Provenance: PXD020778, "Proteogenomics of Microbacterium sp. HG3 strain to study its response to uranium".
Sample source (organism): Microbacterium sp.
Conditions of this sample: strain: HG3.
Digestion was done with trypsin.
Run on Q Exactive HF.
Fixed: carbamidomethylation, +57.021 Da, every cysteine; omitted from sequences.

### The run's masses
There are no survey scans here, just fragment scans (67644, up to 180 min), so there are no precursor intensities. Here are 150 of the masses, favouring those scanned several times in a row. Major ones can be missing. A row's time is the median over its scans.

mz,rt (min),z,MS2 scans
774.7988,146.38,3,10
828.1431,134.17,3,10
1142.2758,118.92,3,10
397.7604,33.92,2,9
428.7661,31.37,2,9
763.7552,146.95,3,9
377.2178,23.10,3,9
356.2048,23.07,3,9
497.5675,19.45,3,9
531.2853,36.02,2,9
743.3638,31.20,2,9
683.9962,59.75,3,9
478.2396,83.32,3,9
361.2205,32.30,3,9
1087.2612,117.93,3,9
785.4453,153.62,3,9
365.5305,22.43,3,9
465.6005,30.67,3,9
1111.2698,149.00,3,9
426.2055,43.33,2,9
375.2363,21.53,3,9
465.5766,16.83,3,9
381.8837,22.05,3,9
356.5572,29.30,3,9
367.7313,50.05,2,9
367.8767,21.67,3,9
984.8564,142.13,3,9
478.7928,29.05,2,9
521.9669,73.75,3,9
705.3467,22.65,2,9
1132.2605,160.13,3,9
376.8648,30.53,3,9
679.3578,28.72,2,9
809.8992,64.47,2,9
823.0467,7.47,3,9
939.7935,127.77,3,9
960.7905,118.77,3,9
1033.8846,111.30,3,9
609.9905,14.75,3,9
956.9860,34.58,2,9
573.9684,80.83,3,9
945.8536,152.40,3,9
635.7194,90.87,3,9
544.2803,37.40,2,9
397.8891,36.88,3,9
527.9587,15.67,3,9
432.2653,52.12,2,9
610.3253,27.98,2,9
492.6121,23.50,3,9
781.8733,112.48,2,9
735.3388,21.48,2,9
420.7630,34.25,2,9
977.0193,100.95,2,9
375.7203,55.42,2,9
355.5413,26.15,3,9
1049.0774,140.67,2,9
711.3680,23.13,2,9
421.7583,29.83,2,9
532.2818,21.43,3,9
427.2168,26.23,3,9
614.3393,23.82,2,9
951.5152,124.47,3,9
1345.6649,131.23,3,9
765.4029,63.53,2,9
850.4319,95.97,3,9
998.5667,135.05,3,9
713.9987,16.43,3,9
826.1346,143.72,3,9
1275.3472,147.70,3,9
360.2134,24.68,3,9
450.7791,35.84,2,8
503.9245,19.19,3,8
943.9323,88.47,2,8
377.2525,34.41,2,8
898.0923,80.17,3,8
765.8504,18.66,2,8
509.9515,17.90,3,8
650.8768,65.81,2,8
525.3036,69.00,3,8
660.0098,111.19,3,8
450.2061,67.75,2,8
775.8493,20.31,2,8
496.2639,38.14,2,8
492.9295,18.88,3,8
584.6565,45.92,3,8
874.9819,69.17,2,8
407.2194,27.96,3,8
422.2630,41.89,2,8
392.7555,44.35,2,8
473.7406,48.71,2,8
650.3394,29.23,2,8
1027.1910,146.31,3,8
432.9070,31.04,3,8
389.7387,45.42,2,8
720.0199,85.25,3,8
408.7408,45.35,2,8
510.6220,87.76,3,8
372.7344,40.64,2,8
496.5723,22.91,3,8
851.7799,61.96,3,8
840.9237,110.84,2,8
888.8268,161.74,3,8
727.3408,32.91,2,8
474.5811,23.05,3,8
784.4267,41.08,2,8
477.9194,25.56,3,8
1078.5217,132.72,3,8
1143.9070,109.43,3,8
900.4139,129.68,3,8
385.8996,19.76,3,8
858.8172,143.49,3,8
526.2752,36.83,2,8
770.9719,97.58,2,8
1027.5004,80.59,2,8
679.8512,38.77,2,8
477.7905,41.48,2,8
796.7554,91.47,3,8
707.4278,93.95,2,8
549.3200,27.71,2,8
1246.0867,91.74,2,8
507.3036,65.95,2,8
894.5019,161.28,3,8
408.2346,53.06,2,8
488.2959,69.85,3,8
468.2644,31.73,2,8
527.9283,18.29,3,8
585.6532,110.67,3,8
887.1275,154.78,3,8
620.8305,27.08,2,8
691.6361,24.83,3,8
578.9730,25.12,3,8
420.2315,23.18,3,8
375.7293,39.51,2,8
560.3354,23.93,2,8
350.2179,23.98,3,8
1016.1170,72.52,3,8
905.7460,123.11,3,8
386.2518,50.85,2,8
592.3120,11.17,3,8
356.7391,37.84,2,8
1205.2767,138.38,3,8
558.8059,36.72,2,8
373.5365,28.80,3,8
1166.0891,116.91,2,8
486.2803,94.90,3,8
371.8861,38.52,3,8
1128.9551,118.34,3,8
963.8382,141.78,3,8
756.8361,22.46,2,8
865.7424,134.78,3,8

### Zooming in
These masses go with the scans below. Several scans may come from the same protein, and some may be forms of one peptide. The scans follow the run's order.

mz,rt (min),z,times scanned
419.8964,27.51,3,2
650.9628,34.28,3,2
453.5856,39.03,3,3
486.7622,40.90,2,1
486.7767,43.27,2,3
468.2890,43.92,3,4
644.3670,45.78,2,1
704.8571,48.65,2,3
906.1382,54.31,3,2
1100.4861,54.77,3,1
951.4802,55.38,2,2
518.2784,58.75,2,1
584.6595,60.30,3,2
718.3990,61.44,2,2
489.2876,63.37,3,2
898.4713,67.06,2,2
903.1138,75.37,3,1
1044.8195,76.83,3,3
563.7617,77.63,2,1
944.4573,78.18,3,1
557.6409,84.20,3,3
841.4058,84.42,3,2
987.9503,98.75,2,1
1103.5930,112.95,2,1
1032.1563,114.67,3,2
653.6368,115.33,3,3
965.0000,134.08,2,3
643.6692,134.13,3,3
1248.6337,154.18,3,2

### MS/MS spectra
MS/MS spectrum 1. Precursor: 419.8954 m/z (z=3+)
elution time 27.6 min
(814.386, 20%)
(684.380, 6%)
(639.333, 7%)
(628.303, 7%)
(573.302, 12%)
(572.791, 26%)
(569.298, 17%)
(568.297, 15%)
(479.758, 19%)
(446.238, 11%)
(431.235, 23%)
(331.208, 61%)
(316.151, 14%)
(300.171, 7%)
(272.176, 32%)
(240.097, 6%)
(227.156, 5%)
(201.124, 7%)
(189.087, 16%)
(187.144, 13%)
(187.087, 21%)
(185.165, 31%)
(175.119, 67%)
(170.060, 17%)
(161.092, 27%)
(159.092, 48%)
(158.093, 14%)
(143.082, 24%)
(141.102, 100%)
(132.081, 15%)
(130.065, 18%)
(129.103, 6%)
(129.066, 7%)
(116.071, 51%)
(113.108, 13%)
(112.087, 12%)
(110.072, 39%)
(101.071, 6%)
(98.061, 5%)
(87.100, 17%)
First choice: IWEQVRDGVR
Conf.: confident, 99%
Peak annotations:
y1 175.119
y3 331.208
imm(W) 159.092
a2 272.176
y9 2+ 572.791
y8 2+ 479.758
y1-NH3 158.093
imm(R-NH3) 112.087
y4 446.238
b2 300.171
imm(Q) 101.071
y6-NH3 684.380

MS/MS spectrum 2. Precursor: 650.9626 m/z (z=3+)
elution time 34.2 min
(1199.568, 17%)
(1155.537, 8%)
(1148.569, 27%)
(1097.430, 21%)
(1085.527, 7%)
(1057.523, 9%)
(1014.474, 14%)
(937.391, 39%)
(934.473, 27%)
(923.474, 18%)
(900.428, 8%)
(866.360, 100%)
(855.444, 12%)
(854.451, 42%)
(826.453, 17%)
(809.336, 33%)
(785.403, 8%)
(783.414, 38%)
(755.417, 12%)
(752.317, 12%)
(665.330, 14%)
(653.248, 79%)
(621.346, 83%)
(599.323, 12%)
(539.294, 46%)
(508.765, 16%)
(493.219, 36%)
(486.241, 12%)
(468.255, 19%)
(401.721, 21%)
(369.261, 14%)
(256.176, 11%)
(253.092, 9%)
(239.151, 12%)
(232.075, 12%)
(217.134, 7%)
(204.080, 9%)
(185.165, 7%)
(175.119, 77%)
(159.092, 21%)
First choice: VRPDAPFACAGGVCGTCR
Conf.: confident, 99%
Peak annotations:
y8 866.360
y5 653.248
y1 175.119
b5 539.294
b8 854.451
y9 937.391
b7 783.414
y4 493.219
y7 809.336
y10 1097.430
b4 468.255
b12 1199.568
a8 826.453
b9 1014.474
internal AC 232.075
b2-NH3 239.151
a7 755.417
y6 752.317
b2 256.176
internal AC-CO 204.080
a10 1057.523
b10 1085.527
Likely co-fragmented peptide: VLRHDPTDVDWLGRDR (3+, m/z 650.67): b3 369.261, b5 621.346, b8 934.473, b10 1148.569

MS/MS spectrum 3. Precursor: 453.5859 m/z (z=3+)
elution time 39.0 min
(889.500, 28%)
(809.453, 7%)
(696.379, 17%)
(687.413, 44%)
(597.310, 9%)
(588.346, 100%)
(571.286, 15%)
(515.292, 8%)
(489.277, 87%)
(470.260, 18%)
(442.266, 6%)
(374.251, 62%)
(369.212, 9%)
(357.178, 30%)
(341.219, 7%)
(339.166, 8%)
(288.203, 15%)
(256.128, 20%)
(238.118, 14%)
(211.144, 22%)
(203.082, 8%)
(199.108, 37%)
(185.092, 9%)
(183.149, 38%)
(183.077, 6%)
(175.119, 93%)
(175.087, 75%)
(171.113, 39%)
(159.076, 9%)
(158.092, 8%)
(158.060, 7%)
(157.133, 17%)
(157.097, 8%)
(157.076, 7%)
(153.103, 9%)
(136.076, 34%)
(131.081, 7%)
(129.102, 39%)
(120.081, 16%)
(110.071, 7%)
First choice: LVAGEKVWETAR
Conf.: possible, 55%
Not ruled out: NRATQTNIATLR (unlikely, 15%)
Peak annotations for the leading candidate:
y1 175.119
y7 889.500
b5 470.260
y1-NH3 158.092
b4 341.219
a5 442.266

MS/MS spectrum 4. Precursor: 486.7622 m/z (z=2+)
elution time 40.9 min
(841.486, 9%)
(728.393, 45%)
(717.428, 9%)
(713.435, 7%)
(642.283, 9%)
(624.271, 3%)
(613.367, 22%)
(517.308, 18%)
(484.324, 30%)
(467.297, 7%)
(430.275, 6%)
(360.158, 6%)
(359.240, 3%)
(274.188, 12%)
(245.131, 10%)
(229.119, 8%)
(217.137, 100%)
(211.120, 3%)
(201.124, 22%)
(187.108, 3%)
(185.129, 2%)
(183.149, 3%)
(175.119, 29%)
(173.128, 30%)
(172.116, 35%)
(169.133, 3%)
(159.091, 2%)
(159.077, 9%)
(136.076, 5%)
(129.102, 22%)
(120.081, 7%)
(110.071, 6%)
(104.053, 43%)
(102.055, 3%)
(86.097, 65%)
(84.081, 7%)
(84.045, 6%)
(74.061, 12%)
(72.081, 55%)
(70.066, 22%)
First choice: MIDEPVLR
Conf.: confident, 99%
Peak annotations:
a2 217.137
imm(L/I) 86.097
imm(V) 72.081
y6 728.393
imm(M) 104.053
y4 484.324
y1 175.119
y5 613.367
internal ID-CO 201.124
imm(P) 70.066
b2 245.131
internal ID 229.119
y4-NH3 467.297
imm(E-H2O) 84.045
b3 360.158
imm(E) 102.055
Likely co-fragmented peptide: ARPDDSVSLSALAR (3+, m/z 486.60): y3 359.240, y4 430.275, y5 517.308, b6 642.283, y7 717.428

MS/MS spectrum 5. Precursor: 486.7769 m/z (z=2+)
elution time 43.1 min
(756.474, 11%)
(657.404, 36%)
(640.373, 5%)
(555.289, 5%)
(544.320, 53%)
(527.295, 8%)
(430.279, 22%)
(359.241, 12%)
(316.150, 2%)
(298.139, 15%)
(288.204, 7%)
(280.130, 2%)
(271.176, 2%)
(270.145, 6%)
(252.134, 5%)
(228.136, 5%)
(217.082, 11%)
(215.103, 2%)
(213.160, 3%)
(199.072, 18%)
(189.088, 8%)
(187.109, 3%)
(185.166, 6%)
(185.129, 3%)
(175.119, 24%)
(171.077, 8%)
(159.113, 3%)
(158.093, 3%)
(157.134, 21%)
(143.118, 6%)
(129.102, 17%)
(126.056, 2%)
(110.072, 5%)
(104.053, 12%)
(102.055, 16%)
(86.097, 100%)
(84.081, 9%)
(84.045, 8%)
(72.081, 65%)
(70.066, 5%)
First choice: ESVLNAALR
Conf.: confident, 99%
Peak annotations:
imm(L/I) 86.097
imm(V) 72.081
y5 544.320
y6 657.404
y1 175.119
y4 430.279
internal AL-CO 157.134
b2-H2O 199.072
a1 102.055
b3-H2O 298.139
y3 359.241
b2 217.082
y7 756.474
imm(E-H2O) 84.045
y5-NH3 527.295
a2 189.088
y2 288.204
internal VL-CO 185.166
internal LN 228.136
y6-NH3 640.373
internal AL 185.129
internal SV-CO 159.113
internal SV 187.109
y1-NH3 158.093
internal VL 213.160
y2-NH3 271.176
b3 316.150

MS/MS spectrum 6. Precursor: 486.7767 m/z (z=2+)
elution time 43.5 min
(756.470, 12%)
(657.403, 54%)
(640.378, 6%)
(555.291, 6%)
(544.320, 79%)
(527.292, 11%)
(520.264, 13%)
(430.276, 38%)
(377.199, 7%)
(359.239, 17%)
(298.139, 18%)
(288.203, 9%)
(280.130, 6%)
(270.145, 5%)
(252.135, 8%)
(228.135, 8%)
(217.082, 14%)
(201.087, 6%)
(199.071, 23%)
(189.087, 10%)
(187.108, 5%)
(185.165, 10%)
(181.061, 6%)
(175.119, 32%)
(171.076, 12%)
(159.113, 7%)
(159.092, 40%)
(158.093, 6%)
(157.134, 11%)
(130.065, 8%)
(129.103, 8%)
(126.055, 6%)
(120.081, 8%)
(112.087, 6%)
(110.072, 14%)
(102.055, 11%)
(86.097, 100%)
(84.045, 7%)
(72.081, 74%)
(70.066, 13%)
Same precursor as scan 5 and at about the same time. Recurring here: that scan's b2, y1, y2, y3, y4, y5, y6 and y7.
First choice: ESVLNAALR
Conf.: confident, 99%
Peak annotations:
imm(L/I) 86.097
y5 544.320
imm(V) 72.081
y6 657.403
y4 430.276
y1 175.119
b2-H2O 199.071
b3-H2O 298.139
y3 359.239
b2 217.082
y7 756.470
a1 102.055
y5-NH3 527.292
a2 189.087
y2 288.203
internal LN 228.135
imm(E-H2O) 84.045
internal SV-CO 159.113
y6-NH3 640.378
y1-NH3 158.093
imm(R-NH3) 112.087
internal SV 187.108

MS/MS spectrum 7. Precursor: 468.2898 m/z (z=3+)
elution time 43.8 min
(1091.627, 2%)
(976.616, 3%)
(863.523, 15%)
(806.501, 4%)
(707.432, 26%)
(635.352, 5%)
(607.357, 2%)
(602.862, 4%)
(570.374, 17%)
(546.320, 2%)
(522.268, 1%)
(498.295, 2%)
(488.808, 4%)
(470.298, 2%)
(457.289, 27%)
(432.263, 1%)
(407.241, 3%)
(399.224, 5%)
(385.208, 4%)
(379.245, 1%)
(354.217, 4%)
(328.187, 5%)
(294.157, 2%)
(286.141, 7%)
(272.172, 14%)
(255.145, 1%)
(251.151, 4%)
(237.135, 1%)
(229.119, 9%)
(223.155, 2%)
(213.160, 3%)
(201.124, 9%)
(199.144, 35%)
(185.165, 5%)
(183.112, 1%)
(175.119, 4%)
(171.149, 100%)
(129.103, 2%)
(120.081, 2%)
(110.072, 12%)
First choice: VVLDIGVHLGKPR
Conf.: confident, 99%
Peak annotations:
a2 171.149
b2 199.144
y4 457.289
y6 707.432
y5 570.374
y8 863.523
y2 272.172
imm(H) 110.072
internal LD 229.119
internal LD-CO 201.124
internal DIG 286.141
internal LDIG 399.224
internal VL-CO 185.165
internal VLD 328.187
y1 175.119
y6 2+ 354.217
y11 2+ 602.862
y7 806.501
y9 2+ 488.808
internal HL 251.151
internal DIGV 385.208
internal VL 213.160
internal IGVH 407.241
y9 976.616
internal GVH 294.157
y10 1091.627
y10 2+ 546.320
internal HL-CO 223.155
y2-NH3 255.145
y8 2+ 432.263
internal VH 237.135

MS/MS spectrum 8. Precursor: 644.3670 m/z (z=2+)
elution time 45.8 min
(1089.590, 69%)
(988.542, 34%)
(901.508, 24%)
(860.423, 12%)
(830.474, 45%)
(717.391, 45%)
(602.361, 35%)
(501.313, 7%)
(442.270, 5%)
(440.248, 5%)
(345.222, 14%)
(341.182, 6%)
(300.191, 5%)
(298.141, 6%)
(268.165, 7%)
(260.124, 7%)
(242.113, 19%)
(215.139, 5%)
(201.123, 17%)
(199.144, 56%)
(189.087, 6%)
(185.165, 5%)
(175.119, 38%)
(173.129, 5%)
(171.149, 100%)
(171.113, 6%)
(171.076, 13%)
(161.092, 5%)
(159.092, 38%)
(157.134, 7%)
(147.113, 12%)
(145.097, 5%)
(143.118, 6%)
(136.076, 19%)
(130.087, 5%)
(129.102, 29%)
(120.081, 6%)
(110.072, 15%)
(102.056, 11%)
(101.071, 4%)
First choice: VVTSAIDTGVGIR
Conf.: confident, 99%
Peak annotations:
a2 171.149
y11 1089.590
b2 199.144
y7 717.391
y8 830.474
y1 175.119
y6 602.361
y10 988.542
y9 901.508
internal TSA-H2O 242.113
internal VT 201.123
y3 345.222
internal TS-H2O 171.076
y5 501.313
internal TSA 260.124
internal GI 171.113
internal GI-CO 143.118
internal TS 189.087
b5-H2O 440.248
internal TS-CO 161.092
internal VT-CO 173.129
b3 300.191

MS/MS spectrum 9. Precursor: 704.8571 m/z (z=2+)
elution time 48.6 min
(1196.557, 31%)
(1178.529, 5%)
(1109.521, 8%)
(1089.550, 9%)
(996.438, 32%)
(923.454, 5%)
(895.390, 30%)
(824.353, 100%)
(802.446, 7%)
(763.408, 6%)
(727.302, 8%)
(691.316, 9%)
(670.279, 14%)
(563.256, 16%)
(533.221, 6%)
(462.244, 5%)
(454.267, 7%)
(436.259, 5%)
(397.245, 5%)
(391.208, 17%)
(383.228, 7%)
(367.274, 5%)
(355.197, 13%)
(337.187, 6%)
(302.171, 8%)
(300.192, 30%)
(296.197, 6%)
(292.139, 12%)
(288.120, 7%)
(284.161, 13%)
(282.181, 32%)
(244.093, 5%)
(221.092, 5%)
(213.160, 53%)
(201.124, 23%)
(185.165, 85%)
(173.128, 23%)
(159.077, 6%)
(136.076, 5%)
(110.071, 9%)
First choice: VLSLTAPGHVGDQD
Conf.: confident, 99%
Peak annotations:
y8 824.353
a2 185.165
b2 213.160
b3-H2O 282.181
y10 996.438
y12 1196.557
y9 895.390
b3 300.192
internal LS-CO 173.128
internal LS 201.124
internal PGHV 391.208
internal PGHVGD 563.256
y6 670.279
internal SLT-H2O 284.161
internal PGH 292.139
imm(H) 110.071
internal SLT 302.171
y11 1109.521
y7 727.302
internal LTAP 383.228
y5 533.221
y2-H2O 244.093

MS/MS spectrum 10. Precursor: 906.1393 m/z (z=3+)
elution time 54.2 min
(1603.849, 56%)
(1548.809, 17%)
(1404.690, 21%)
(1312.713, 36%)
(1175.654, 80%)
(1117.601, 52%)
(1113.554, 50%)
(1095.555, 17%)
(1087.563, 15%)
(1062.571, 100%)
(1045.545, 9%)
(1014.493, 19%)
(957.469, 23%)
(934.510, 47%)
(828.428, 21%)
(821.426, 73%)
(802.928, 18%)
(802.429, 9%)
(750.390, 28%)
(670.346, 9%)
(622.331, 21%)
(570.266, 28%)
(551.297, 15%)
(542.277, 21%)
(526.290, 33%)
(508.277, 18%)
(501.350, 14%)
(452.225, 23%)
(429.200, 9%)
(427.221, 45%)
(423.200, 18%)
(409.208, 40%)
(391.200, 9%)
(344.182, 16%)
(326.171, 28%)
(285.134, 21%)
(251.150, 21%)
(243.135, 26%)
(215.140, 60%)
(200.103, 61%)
First choice: ELTTVFHEGVPGHHLQIAQAVYNR
Conf.: confident, 99%
Peak annotations:
y9 1062.571
y10 1175.654
y7 821.426
internal AQ 200.103
a2 215.140
y14 1603.849
b10 1113.554
y8 934.510
b4-H2O 427.221
y11 1312.713
b5-H2O 526.290
b3-H2O 326.171
y6 750.390
b2 243.135
y3 452.225
b8 957.469
internal HL 251.150
y5 622.331
b13 1404.690
internal FH 285.134
b7 828.428
b9 1014.493
internal HEGV 423.200
b10-H2O 1095.555
b3 344.182
y4 551.297
y9-NH3 1045.545
y14 2+ 802.429
internal PGHHLQ 670.346
internal PGHH 429.200

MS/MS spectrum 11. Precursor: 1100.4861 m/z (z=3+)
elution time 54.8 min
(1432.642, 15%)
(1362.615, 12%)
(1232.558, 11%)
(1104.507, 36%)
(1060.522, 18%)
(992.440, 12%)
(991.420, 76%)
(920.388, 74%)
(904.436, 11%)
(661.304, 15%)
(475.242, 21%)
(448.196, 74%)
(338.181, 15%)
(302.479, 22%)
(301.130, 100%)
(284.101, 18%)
First choice: YHFISQQGVEAM[Oxidation]SNEEAEQLAGSDADHYR with an M+1 precursor
Conf.: probable, 85%
Peak annotations:
b2 301.130
y9 991.420
y8 920.388
b3 448.196
y10 1104.507
y3 475.242
b9 1060.522
y2 338.181
y5 661.304
y13 1432.642
y11 1232.558
b7 904.436

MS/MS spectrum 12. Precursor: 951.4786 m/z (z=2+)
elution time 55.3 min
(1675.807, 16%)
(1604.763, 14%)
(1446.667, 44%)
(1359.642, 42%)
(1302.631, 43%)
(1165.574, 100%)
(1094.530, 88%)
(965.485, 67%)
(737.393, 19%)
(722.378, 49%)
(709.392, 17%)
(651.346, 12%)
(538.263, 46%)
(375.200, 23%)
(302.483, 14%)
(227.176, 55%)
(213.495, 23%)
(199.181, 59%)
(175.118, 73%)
First choice: LLAGTSGHAEGWALYAER
Conf.: confident, 99%
Peak annotations:
y10 1165.574
y9 1094.530
y1 175.118
y8 965.485
a2 199.181
b2 227.176
y6 722.378
y4 538.263
y13 1446.667
y11 1302.631
y12 1359.642
y3 375.200
b8 737.393
y16 1675.807
y15 1604.763
y5 651.346

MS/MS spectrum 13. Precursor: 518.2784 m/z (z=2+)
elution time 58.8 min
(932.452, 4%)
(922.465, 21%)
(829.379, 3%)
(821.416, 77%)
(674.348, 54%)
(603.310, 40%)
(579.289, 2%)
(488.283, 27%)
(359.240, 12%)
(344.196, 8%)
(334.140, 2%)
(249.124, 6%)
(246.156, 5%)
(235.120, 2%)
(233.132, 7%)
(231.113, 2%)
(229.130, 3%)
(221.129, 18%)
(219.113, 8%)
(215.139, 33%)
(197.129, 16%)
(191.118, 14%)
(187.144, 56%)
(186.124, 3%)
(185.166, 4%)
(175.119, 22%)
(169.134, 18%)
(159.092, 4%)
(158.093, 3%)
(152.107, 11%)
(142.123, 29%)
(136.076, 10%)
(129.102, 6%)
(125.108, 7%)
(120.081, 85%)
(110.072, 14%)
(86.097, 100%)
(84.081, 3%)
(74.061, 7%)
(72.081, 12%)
First choice: LTFADELAR
Conf.: confident, 99%
Peak annotations:
imm(L/I) 86.097
imm(F) 120.081
y7 821.416
a2 187.144
y6 674.348
y5 603.310
b2 215.139
y4 488.283
y1 175.119
y8 922.465
internal TF-CO 221.129
b2-H2O 197.129
internal FA-CO 191.118
y3 359.240
internal FA 219.113
b3-H2O 344.196
imm(T) 74.061
internal TF 249.124
y2 246.156
y1-NH3 158.093
y2-NH3 229.130
internal FAD 334.140
internal TF-H2O 231.113

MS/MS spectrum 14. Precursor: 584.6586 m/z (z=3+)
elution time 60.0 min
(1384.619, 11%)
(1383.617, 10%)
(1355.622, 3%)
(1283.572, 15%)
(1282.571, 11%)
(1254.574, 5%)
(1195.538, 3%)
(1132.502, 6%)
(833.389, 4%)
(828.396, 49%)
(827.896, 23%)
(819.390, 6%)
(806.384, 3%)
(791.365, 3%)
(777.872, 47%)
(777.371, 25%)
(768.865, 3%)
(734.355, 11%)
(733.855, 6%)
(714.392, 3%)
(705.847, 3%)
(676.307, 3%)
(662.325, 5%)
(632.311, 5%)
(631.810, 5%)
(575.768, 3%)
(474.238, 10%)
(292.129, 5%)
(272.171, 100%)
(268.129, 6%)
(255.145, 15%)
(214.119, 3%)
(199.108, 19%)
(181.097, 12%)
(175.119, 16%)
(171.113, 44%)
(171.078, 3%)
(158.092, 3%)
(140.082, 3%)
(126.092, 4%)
First choice: QLGNTPQAFSHLALVR
Conf.: possible, 60%
Peak annotations:
y1 175.119
y1-NH3 158.092

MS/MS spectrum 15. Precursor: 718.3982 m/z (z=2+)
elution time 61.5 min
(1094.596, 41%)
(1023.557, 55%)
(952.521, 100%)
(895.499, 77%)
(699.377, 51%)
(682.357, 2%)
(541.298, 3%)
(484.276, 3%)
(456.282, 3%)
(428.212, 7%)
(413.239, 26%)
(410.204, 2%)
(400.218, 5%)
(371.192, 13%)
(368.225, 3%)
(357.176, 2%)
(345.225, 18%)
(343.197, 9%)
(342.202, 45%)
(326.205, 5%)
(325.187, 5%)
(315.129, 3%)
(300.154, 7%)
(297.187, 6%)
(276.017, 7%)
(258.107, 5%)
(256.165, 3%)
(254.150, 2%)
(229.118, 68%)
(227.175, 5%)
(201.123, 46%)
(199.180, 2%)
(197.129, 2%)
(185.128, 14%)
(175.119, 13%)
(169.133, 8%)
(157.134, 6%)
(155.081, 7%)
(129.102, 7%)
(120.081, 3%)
First choice: DIIAAGPVPAADAVR
Conf.: confident, 99%
Peak annotations:
y10 952.521
y9 895.499
b2 229.118
y11 1023.557
y7 699.377
a2 201.123
b3 342.202
y12 1094.596
b4 413.239
y3 345.225
internal IA 185.128
y1 175.119
internal PV-CO 169.133
internal GP 155.081
internal IA-CO 157.134
internal AGPV 325.187
internal AAD 258.107
internal II 227.175
a5 456.282
b6 541.298
internal IAA 256.165
b5 484.276
internal ADAV 357.176
internal II-CO 199.180
y7-NH3 682.357
internal GPV 254.150
internal PV 197.129

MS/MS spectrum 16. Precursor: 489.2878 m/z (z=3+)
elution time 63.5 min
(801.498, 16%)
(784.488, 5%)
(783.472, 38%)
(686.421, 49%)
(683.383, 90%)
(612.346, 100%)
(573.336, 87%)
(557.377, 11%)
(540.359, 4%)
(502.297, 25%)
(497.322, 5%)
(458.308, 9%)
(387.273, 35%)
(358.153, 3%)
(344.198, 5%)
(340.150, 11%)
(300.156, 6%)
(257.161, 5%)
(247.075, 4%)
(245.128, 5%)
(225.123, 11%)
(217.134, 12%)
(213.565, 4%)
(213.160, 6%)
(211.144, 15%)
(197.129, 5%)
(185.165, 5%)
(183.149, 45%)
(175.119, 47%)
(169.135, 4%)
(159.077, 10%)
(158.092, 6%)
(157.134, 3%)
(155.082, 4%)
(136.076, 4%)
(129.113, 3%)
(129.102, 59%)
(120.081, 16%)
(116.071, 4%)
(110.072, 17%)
First choice: GRVLADAPLADLVR
Conf.: confident, 99%
Peak annotations:
b6 612.346
b7 683.383
y5 573.336
y6 686.421
y1 175.119
internal PL-CO 183.149
y7 783.472
y3 387.273
y4 502.297
internal PL 211.144
y1-NH3 158.092
internal VL 213.160
internal LAD 300.156
b5 497.322
internal VL-CO 185.165
y2-NH3 257.161
imm(R) 129.113

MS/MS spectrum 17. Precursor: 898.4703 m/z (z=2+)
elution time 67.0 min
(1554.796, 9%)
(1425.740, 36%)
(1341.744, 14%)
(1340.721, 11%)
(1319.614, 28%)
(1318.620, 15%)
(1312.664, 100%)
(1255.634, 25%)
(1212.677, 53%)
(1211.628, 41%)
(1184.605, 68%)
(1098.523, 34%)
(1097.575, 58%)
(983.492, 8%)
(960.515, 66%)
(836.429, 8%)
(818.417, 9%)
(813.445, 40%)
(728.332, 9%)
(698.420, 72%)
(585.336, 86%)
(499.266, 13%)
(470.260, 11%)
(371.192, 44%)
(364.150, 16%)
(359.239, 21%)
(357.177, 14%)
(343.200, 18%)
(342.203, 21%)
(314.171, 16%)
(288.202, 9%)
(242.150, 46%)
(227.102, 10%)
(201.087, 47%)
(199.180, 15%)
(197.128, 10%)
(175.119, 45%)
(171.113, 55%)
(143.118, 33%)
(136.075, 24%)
First choice: AVAELGASHFDIPEAIR
Conf.: confident, 99%
Peak annotations:
y12 1312.664
y5 585.336
y6 698.420
y10 1184.605
y8 960.515
y9 1097.575
b2 171.113
internal AE 201.087
b3 242.150
y1 175.119
b4 371.192
y7 813.445
y13 1425.740
b11 1098.523
a2 143.118
y11 1255.634
y3 359.239
a4 343.200
internal AEL 314.171
internal PE 227.102
y14 1554.796
b9-H2O 818.417
y2 288.202
b10 983.492
b9 836.429

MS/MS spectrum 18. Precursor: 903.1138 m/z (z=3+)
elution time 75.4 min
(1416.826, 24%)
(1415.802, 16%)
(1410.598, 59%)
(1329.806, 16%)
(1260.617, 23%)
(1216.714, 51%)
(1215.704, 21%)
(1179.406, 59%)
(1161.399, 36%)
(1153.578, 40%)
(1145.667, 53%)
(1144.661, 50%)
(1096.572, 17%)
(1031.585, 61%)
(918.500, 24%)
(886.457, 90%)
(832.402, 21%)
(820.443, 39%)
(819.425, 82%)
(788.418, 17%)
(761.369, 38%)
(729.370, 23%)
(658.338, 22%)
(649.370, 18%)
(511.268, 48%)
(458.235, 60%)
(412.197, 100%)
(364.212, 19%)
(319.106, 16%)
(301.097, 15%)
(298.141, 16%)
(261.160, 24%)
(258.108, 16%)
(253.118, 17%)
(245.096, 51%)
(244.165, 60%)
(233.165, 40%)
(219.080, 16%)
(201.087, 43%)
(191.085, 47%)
First choice: SMSDEAYNRLQDAIISGELRPGER
Conf.: possible, 60%
Peak annotations:
y4 458.235
b12 1410.598
a2 191.085
y6 2+ 364.212
y12 2+ 649.370
y10-NH3 1096.572
b2 219.080

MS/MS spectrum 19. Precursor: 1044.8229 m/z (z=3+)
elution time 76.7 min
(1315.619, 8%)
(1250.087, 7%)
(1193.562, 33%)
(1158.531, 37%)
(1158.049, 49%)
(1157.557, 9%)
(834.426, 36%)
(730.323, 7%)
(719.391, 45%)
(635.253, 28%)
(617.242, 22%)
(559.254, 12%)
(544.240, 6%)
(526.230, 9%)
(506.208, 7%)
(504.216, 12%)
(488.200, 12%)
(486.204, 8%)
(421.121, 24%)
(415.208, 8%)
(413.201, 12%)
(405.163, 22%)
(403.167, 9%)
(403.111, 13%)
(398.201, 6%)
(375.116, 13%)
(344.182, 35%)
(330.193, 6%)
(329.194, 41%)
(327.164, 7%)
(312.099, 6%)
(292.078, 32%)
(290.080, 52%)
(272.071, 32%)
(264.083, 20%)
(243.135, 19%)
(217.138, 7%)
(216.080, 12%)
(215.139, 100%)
First choice: TLECMIAPTQEGGIYYTGPTDDFSRPGR
Conf.: probable, 90%
Peak annotations:
b2 215.139
internal EC 290.080
y6 719.391
y3 329.194
y7 834.426
b3 344.182
internal CM 292.078
internal EC-H2O 272.071
b5 635.253
internal ECM 421.121
internal CMI 405.163
b5-H2O 617.242
internal CM-CO 264.083
internal LE 243.135
internal ECM-H2O 403.111
b4 504.216
internal LEC 403.167
y21 2+ 1157.557
b4-H2O 486.204
b6-H2O 730.323
internal APTQ 398.201

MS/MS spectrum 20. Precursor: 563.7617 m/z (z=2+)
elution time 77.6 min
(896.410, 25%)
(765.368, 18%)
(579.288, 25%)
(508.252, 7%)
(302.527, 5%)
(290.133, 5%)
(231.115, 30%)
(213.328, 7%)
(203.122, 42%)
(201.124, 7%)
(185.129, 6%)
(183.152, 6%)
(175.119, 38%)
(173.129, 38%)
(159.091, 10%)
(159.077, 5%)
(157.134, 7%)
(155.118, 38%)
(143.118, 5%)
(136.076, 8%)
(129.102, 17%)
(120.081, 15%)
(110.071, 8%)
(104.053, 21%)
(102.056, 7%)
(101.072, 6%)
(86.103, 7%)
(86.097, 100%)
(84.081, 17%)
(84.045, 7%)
First choice: VMMWAAFDR
Conf.: confident, 99%
Peak annotations:
a2 203.122
y1 175.119
b2 231.115
y7 896.410
y5 579.288
imm(M) 104.053
y6 765.368
imm(F) 120.081
imm(W) 159.091
y4 508.252

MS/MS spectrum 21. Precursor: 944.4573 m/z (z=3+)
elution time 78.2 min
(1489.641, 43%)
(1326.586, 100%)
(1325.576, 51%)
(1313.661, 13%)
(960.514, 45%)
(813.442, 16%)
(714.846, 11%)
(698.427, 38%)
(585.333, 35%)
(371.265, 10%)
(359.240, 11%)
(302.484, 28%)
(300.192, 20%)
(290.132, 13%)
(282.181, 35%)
First choice: WMQETSDRAVAELGASHFDIPEAIR with an M+2 precursor
Conf.: possible, 40%
Not ruled out: WMQ[Deamidated]ETSDRAVAELGASHFDIPEAIR with an M+1 precursor (unlikely, 15%)
Peak annotations for the leading candidate:
y8 960.514
y6 698.427
y5 585.333
y7 813.442
a2 290.132
y3 359.240

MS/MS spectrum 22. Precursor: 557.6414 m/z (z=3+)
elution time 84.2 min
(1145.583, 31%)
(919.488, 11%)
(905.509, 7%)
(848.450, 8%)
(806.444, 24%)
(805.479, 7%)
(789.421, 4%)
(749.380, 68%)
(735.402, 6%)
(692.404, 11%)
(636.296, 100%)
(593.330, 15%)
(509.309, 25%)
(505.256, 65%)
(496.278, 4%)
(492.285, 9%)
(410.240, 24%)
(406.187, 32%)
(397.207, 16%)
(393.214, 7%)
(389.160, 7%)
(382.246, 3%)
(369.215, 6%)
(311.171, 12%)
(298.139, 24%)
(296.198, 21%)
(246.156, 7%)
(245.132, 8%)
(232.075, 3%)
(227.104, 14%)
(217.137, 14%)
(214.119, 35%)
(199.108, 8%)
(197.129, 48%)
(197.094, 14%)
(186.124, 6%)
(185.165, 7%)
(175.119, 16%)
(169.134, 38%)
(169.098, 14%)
First choice: no reliable match

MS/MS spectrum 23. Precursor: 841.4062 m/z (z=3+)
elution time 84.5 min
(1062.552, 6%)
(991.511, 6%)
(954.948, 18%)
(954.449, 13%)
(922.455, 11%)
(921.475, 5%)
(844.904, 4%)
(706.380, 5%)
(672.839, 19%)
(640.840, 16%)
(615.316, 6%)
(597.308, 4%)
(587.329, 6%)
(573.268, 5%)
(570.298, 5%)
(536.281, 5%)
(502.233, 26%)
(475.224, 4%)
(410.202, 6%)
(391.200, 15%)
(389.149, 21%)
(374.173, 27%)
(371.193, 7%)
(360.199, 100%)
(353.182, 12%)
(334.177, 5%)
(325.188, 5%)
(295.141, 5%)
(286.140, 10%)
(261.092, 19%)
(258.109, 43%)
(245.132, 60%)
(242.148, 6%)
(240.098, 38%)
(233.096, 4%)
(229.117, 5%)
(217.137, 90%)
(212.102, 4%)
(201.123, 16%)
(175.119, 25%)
First choice: LMEQLGYLDDPADRLGM[Oxidation]LDGQR
Conf.: probable, 90%
Peak annotations:
y3 360.199
a2 217.137
b2 245.132
internal EQ 258.109
internal EQ-H2O 240.098
b3 374.173
b4 502.233
y1 175.119
internal MEQ 389.149
y12 2+ 672.839
internal ME 261.092
y17 2+ M+1 954.948
y12-CH4SO 2+ 640.840
internal LD-CO 201.123
y17 2+ 954.449
internal EQL-H2O 353.182
y17-CH4SO 2+ 922.455
internal LDG 286.140
internal EQL 371.193
internal QL 242.148
b5 615.316
internal LD 229.117
y5-H2O 570.298
internal LGY 334.177
y4 475.224
b5-H2O 597.308
internal ME-CO 233.096

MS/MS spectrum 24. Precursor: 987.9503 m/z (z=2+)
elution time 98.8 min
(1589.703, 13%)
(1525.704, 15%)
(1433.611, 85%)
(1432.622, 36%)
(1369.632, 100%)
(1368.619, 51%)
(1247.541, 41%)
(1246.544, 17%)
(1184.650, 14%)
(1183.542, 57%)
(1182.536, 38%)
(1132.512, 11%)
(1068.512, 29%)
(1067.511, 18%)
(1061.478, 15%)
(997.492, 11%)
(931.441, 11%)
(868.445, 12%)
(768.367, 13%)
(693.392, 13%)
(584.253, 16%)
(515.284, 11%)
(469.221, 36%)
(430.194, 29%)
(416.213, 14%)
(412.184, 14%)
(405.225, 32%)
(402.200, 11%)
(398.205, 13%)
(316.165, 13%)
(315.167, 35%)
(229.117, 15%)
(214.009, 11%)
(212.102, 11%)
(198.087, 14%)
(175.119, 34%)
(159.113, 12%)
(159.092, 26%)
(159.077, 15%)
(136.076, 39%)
First choice: LDGTGVWDAEYALDFM[Oxidation]R
Conf.: confident, 99%
Peak annotations:
y11-CH4SO 1368.619
imm(Y) 136.076
y10-CH4SO 1182.536
y11 1432.622
y3 469.221
internal GTGV 315.167
y1 175.119
y3-CH4SO 405.225
imm(W) 159.092
y9-CH4SO 1067.511
y10 1246.544
y4 584.253
b2 229.117
y6 768.367
y7 931.441

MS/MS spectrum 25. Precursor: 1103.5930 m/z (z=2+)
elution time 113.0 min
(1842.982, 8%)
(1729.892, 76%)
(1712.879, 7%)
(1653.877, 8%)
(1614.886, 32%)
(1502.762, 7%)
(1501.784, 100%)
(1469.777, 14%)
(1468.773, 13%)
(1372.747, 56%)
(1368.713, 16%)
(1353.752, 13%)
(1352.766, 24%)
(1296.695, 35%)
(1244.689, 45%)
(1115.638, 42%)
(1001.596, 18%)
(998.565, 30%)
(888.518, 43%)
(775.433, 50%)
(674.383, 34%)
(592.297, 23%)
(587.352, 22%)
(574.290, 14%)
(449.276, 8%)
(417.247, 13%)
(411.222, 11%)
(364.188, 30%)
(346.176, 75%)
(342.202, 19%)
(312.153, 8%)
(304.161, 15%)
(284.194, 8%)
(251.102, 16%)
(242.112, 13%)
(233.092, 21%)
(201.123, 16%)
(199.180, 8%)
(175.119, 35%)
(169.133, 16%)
First choice: YSLIDIEQENLLTSGLIER
Conf.: probable, 90%
Peak annotations:
y13 1501.784
y15 1729.892
b3-H2O 346.176
y12 1372.747
y7 775.433
y11 1244.689
y8 888.518
y10 1115.638
y1 175.119
y6 674.383
y14 1614.886
b3 364.188
b5 592.297
y5 587.352
b2-H2O 233.092
internal LID 342.202
y9 1001.596
internal SL 201.123
b2 251.102
y2 304.161
b5-H2O 574.290
y3 417.247
y16 1842.982
internal GLI 284.194
y15-NH3 1712.879

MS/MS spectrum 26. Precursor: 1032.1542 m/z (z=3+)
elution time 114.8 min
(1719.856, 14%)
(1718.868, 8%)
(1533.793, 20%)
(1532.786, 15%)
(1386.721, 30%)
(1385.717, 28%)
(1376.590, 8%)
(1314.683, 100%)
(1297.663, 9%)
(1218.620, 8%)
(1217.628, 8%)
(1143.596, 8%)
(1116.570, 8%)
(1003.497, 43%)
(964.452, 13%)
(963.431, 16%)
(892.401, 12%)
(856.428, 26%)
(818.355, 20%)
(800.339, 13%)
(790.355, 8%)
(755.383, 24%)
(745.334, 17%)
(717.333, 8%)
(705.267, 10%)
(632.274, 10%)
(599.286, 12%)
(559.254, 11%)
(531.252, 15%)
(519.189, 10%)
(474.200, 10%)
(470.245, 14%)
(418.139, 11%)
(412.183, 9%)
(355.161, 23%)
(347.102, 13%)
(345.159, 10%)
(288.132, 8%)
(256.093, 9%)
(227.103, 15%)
First choice: WTADCAIPEQGFWFAPTIFTGVEASHR
Conf.: confident, 99%
Peak annotations:
y12 1314.683
y9 1003.497
y13 M+1 1386.721
y13 1385.717
y8 856.428
y7 755.383
internal PEQ 355.161
y14 M+1 1533.793
b7 818.355
internal PEQGFW 745.334
y14 1532.786
internal PE 227.103
y15 M+1 1719.856
y4 470.245
internal ADC 347.102
b7-H2O 800.339
y5 599.286
internal PEQGF 559.254
internal ADCA 418.139
internal CAI 345.159
b4 474.200
b6 705.267
internal PEQG 412.183
y12-NH3 1297.663
y10 1116.570
b2 288.132
y11 1217.628
y15 1718.868
b12 1376.590
a7 790.355

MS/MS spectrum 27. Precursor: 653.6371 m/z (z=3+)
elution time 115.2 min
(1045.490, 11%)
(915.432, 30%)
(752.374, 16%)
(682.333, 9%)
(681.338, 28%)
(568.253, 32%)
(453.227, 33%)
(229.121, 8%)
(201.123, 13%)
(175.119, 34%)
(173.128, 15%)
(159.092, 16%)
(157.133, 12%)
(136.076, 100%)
Compared with scan 24, the neutral mass is about 16.00 Da lighter. The peaks in common include that scan's b2 and y1. Moved by the same mass: that scan's y3 to 453.227, y4 to 568.253, y6 to 752.374.
First choice: LDGTGVWDAEYALDFMR
Conf.: probable, 90%
Peak annotations:
imm(Y) 136.076
y1 175.119
y3 453.227
y4 568.253
y5 681.338
y6 752.374
imm(W) 159.092
a2 201.123
b2 229.121

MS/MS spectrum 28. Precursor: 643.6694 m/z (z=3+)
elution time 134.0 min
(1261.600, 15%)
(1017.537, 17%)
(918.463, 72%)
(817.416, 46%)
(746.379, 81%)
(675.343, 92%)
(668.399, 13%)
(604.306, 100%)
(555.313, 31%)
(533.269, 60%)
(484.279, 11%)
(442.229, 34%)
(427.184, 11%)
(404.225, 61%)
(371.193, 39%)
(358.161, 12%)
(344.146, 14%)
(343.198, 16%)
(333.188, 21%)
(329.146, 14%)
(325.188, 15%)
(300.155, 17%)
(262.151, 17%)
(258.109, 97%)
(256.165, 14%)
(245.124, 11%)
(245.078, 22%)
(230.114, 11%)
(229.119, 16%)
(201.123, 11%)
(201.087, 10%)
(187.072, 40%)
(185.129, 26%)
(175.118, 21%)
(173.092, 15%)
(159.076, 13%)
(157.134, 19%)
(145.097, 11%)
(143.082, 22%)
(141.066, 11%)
First choice: ADALALIDEVTAAAAEAASR
Conf.: confident, 99%
Peak annotations:
y6 604.306
b3 258.109
y7 675.343
y8 746.379
y10 918.463
y4 404.225
y5 533.269
y9 817.416
b2 187.072
b4 371.193
b5 442.229
b6 555.313
internal AL 185.129
internal DE 245.078
internal AA 143.082
y3 333.188
y1 175.118
internal AL-CO 157.134
y2 262.151
y11 1017.537
internal DAL 300.155
internal ID 229.119
a4 343.198
internal TA 173.092
y13 1261.600
internal DEV 344.146
internal ALA 256.165
b7 668.399
a2 159.076
internal IDE 358.161
internal TA-CO 145.097
a3 230.114
y2-NH3 245.124
internal VT 201.123
internal AE 201.087

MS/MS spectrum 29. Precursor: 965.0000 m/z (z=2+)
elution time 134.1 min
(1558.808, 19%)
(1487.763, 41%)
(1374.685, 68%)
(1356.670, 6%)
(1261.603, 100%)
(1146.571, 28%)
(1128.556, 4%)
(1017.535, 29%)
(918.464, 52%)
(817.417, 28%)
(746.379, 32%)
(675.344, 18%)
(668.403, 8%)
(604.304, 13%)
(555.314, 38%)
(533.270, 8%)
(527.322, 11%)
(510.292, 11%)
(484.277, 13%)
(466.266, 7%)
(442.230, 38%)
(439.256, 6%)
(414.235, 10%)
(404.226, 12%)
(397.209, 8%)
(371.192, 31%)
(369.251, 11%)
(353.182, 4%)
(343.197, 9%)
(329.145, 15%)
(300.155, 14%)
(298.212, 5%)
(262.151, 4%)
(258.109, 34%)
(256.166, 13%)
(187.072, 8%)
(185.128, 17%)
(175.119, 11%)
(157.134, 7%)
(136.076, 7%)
Same neutral mass as scan 28, at another charge and at about the same time. Recurring here: that scan's y5, y6, y7, y8, y9, y10, y11 and y13.
First choice: ADALALIDEVTAAAAEAASR
Conf.: confident, 99%
Peak annotations:
y13 1261.603
y14 1374.685
y10 918.464
y15 1487.763
b5 442.230
b6 555.314
b3 258.109
y8 746.379
b4 371.192
y11 1017.535
y9 817.417
y12 1146.571
y16 1558.808
y7 675.344
internal AL 185.128
internal DAL 300.155
internal ALA 256.166
y6 604.304
y4 404.226
a6 527.322
y1 175.119
internal ALAL 369.251
a5 414.235
a4 343.197
y5 533.270
b2 187.072
b7 668.403
internal AL-CO 157.134
y14-H2O 1356.670
internal LAL 298.212
y2 262.151
y12-H2O 1128.556
b4-H2O 353.182

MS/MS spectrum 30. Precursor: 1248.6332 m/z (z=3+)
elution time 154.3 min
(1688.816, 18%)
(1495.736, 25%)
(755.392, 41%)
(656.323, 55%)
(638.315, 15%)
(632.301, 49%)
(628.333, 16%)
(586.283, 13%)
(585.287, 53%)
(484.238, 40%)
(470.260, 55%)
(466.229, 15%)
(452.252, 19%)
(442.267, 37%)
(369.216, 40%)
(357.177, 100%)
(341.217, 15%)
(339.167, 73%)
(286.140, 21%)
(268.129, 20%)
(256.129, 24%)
First choice: TPSAIDAVADEWVDTIAVLAPTLGTYIGRDEVNDR
Conf.: possible, 60%
Peak annotations:
b4 357.177
b4-H2O 339.167
b7 656.323
b5 470.260
b6 585.287
y5 632.301
b8 755.392
internal PSAID 484.238
internal PSAI 369.216
a5 442.267
internal PSA 256.129
b3 286.140
b3-H2O 268.129
b5-H2O 452.252
y15-NH3 1688.816
a7 628.333
b7-H2O 638.315

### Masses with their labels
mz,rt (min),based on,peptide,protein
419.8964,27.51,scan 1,IWEQVRDGVR,DUF885 domain-containing protein (A0A4Y4B987)
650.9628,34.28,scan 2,VRPDAPFACAGGVCGTCR,paaK
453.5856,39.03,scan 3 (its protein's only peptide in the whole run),LVAGEKVWETAR (uncertain),"Alkaline phosphatase family protein (A0A4Y3QQC6), if the peptide is right (rests on one peptide)"
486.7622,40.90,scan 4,MIDEPVLR,CoA ester lyase (A0AAD3X4V8)
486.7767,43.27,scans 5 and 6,ESVLNAALR,paaK
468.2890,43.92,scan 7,VVLDIGVHLGKPR,DUF885 domain-containing protein (A0A4Y4B987)
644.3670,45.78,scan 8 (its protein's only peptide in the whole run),VVTSAIDTGVGIR,MFS transporter (A0AAD3X6Z8) (rests on one peptide)
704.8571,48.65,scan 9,VLSLTAPGHVGDQD,-
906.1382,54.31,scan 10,ELTTVFHEGVPGHHLQIAQAVYNR,DUF885 domain-containing protein (A0A4Y4B987)
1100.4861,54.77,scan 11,YHFISQQGVEAM[Oxidation]SNEEAEQLAGSDADHYR with an M+1 precursor,-
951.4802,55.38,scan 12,LLAGTSGHAEGWALYAER,DUF885 domain-containing protein (A0A4Y4B987)
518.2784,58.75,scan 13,LTFADELAR,-
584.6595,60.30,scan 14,QLGNTPQAFSHLALVR (uncertain),"Glycoside hydrolase family 15 protein (A0AAJ6ANQ1), if the peptide is right"
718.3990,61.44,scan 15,DIIAAGPVPAADAVR,-
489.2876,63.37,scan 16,GRVLADAPLADLVR,-
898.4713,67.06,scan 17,AVAELGASHFDIPEAIR,DUF885 domain-containing protein (A0A4Y4B987)
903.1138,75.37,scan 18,SMSDEAYNRLQDAIISGELRPGER (uncertain),-
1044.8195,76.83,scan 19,TLECMIAPTQEGGIYYTGPTDDFSRPGR,DUF885 domain-containing protein (A0A4Y4B987)
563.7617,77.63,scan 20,VMMWAAFDR,Glycoside hydrolase family 15 protein (A0AAJ6ANQ1)
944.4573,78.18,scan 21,WMQETSDRAVAELGASHFDIPEAIR with an M+2 precursor (only a guess),"DUF885 domain-containing protein (A0A4Y4B987), if the peptide is right"
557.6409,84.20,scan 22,no label,-
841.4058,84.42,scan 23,LMEQLGYLDDPADRLGM[Oxidation]LDGQR,DUF885 domain-containing protein (A0A4Y4B987)
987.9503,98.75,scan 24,LDGTGVWDAEYALDFM[Oxidation]R,DUF885 domain-containing protein (A0A4Y4B987)
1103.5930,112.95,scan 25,YSLIDIEQENLLTSGLIER,-
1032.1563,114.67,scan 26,WTADCAIPEQGFWFAPTIFTGVEASHR,-
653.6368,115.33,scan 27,LDGTGVWDAEYALDFMR,DUF885 domain-containing protein (A0A4Y4B987)
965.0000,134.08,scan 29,ADALALIDEVTAAAAEAASR,-
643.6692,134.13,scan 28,ADALALIDEVTAAAAEAASR,-
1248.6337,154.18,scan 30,TPSAIDAVADEWVDTIAVLAPTLGTYIGRDEVNDR (uncertain),"DUF885 domain-containing protein (A0A4Y4B987), if the peptide is right"

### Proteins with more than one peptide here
- Scans 1, 7, 10, 12, 17, 19, 23, 24 and 27: 8 peptides of DUF885 domain-containing protein (MLI01_18650, A0A4Y4B987, Microbacterium maritypicum). These scans cover residues 315-359, 376-399, 408-447, 453-482 and 515-524 of its 558 residues. Scans 21 and 30 may belong here too.
- Scans 2, 5 and 6: 2 peptides of Phenylacetate-CoA oxygenase/reductase subunit PaaK (paaK, A0AAD3ZY30, Microbacterium maritypicum). These scans cover residues 317-343 of its 387 residues.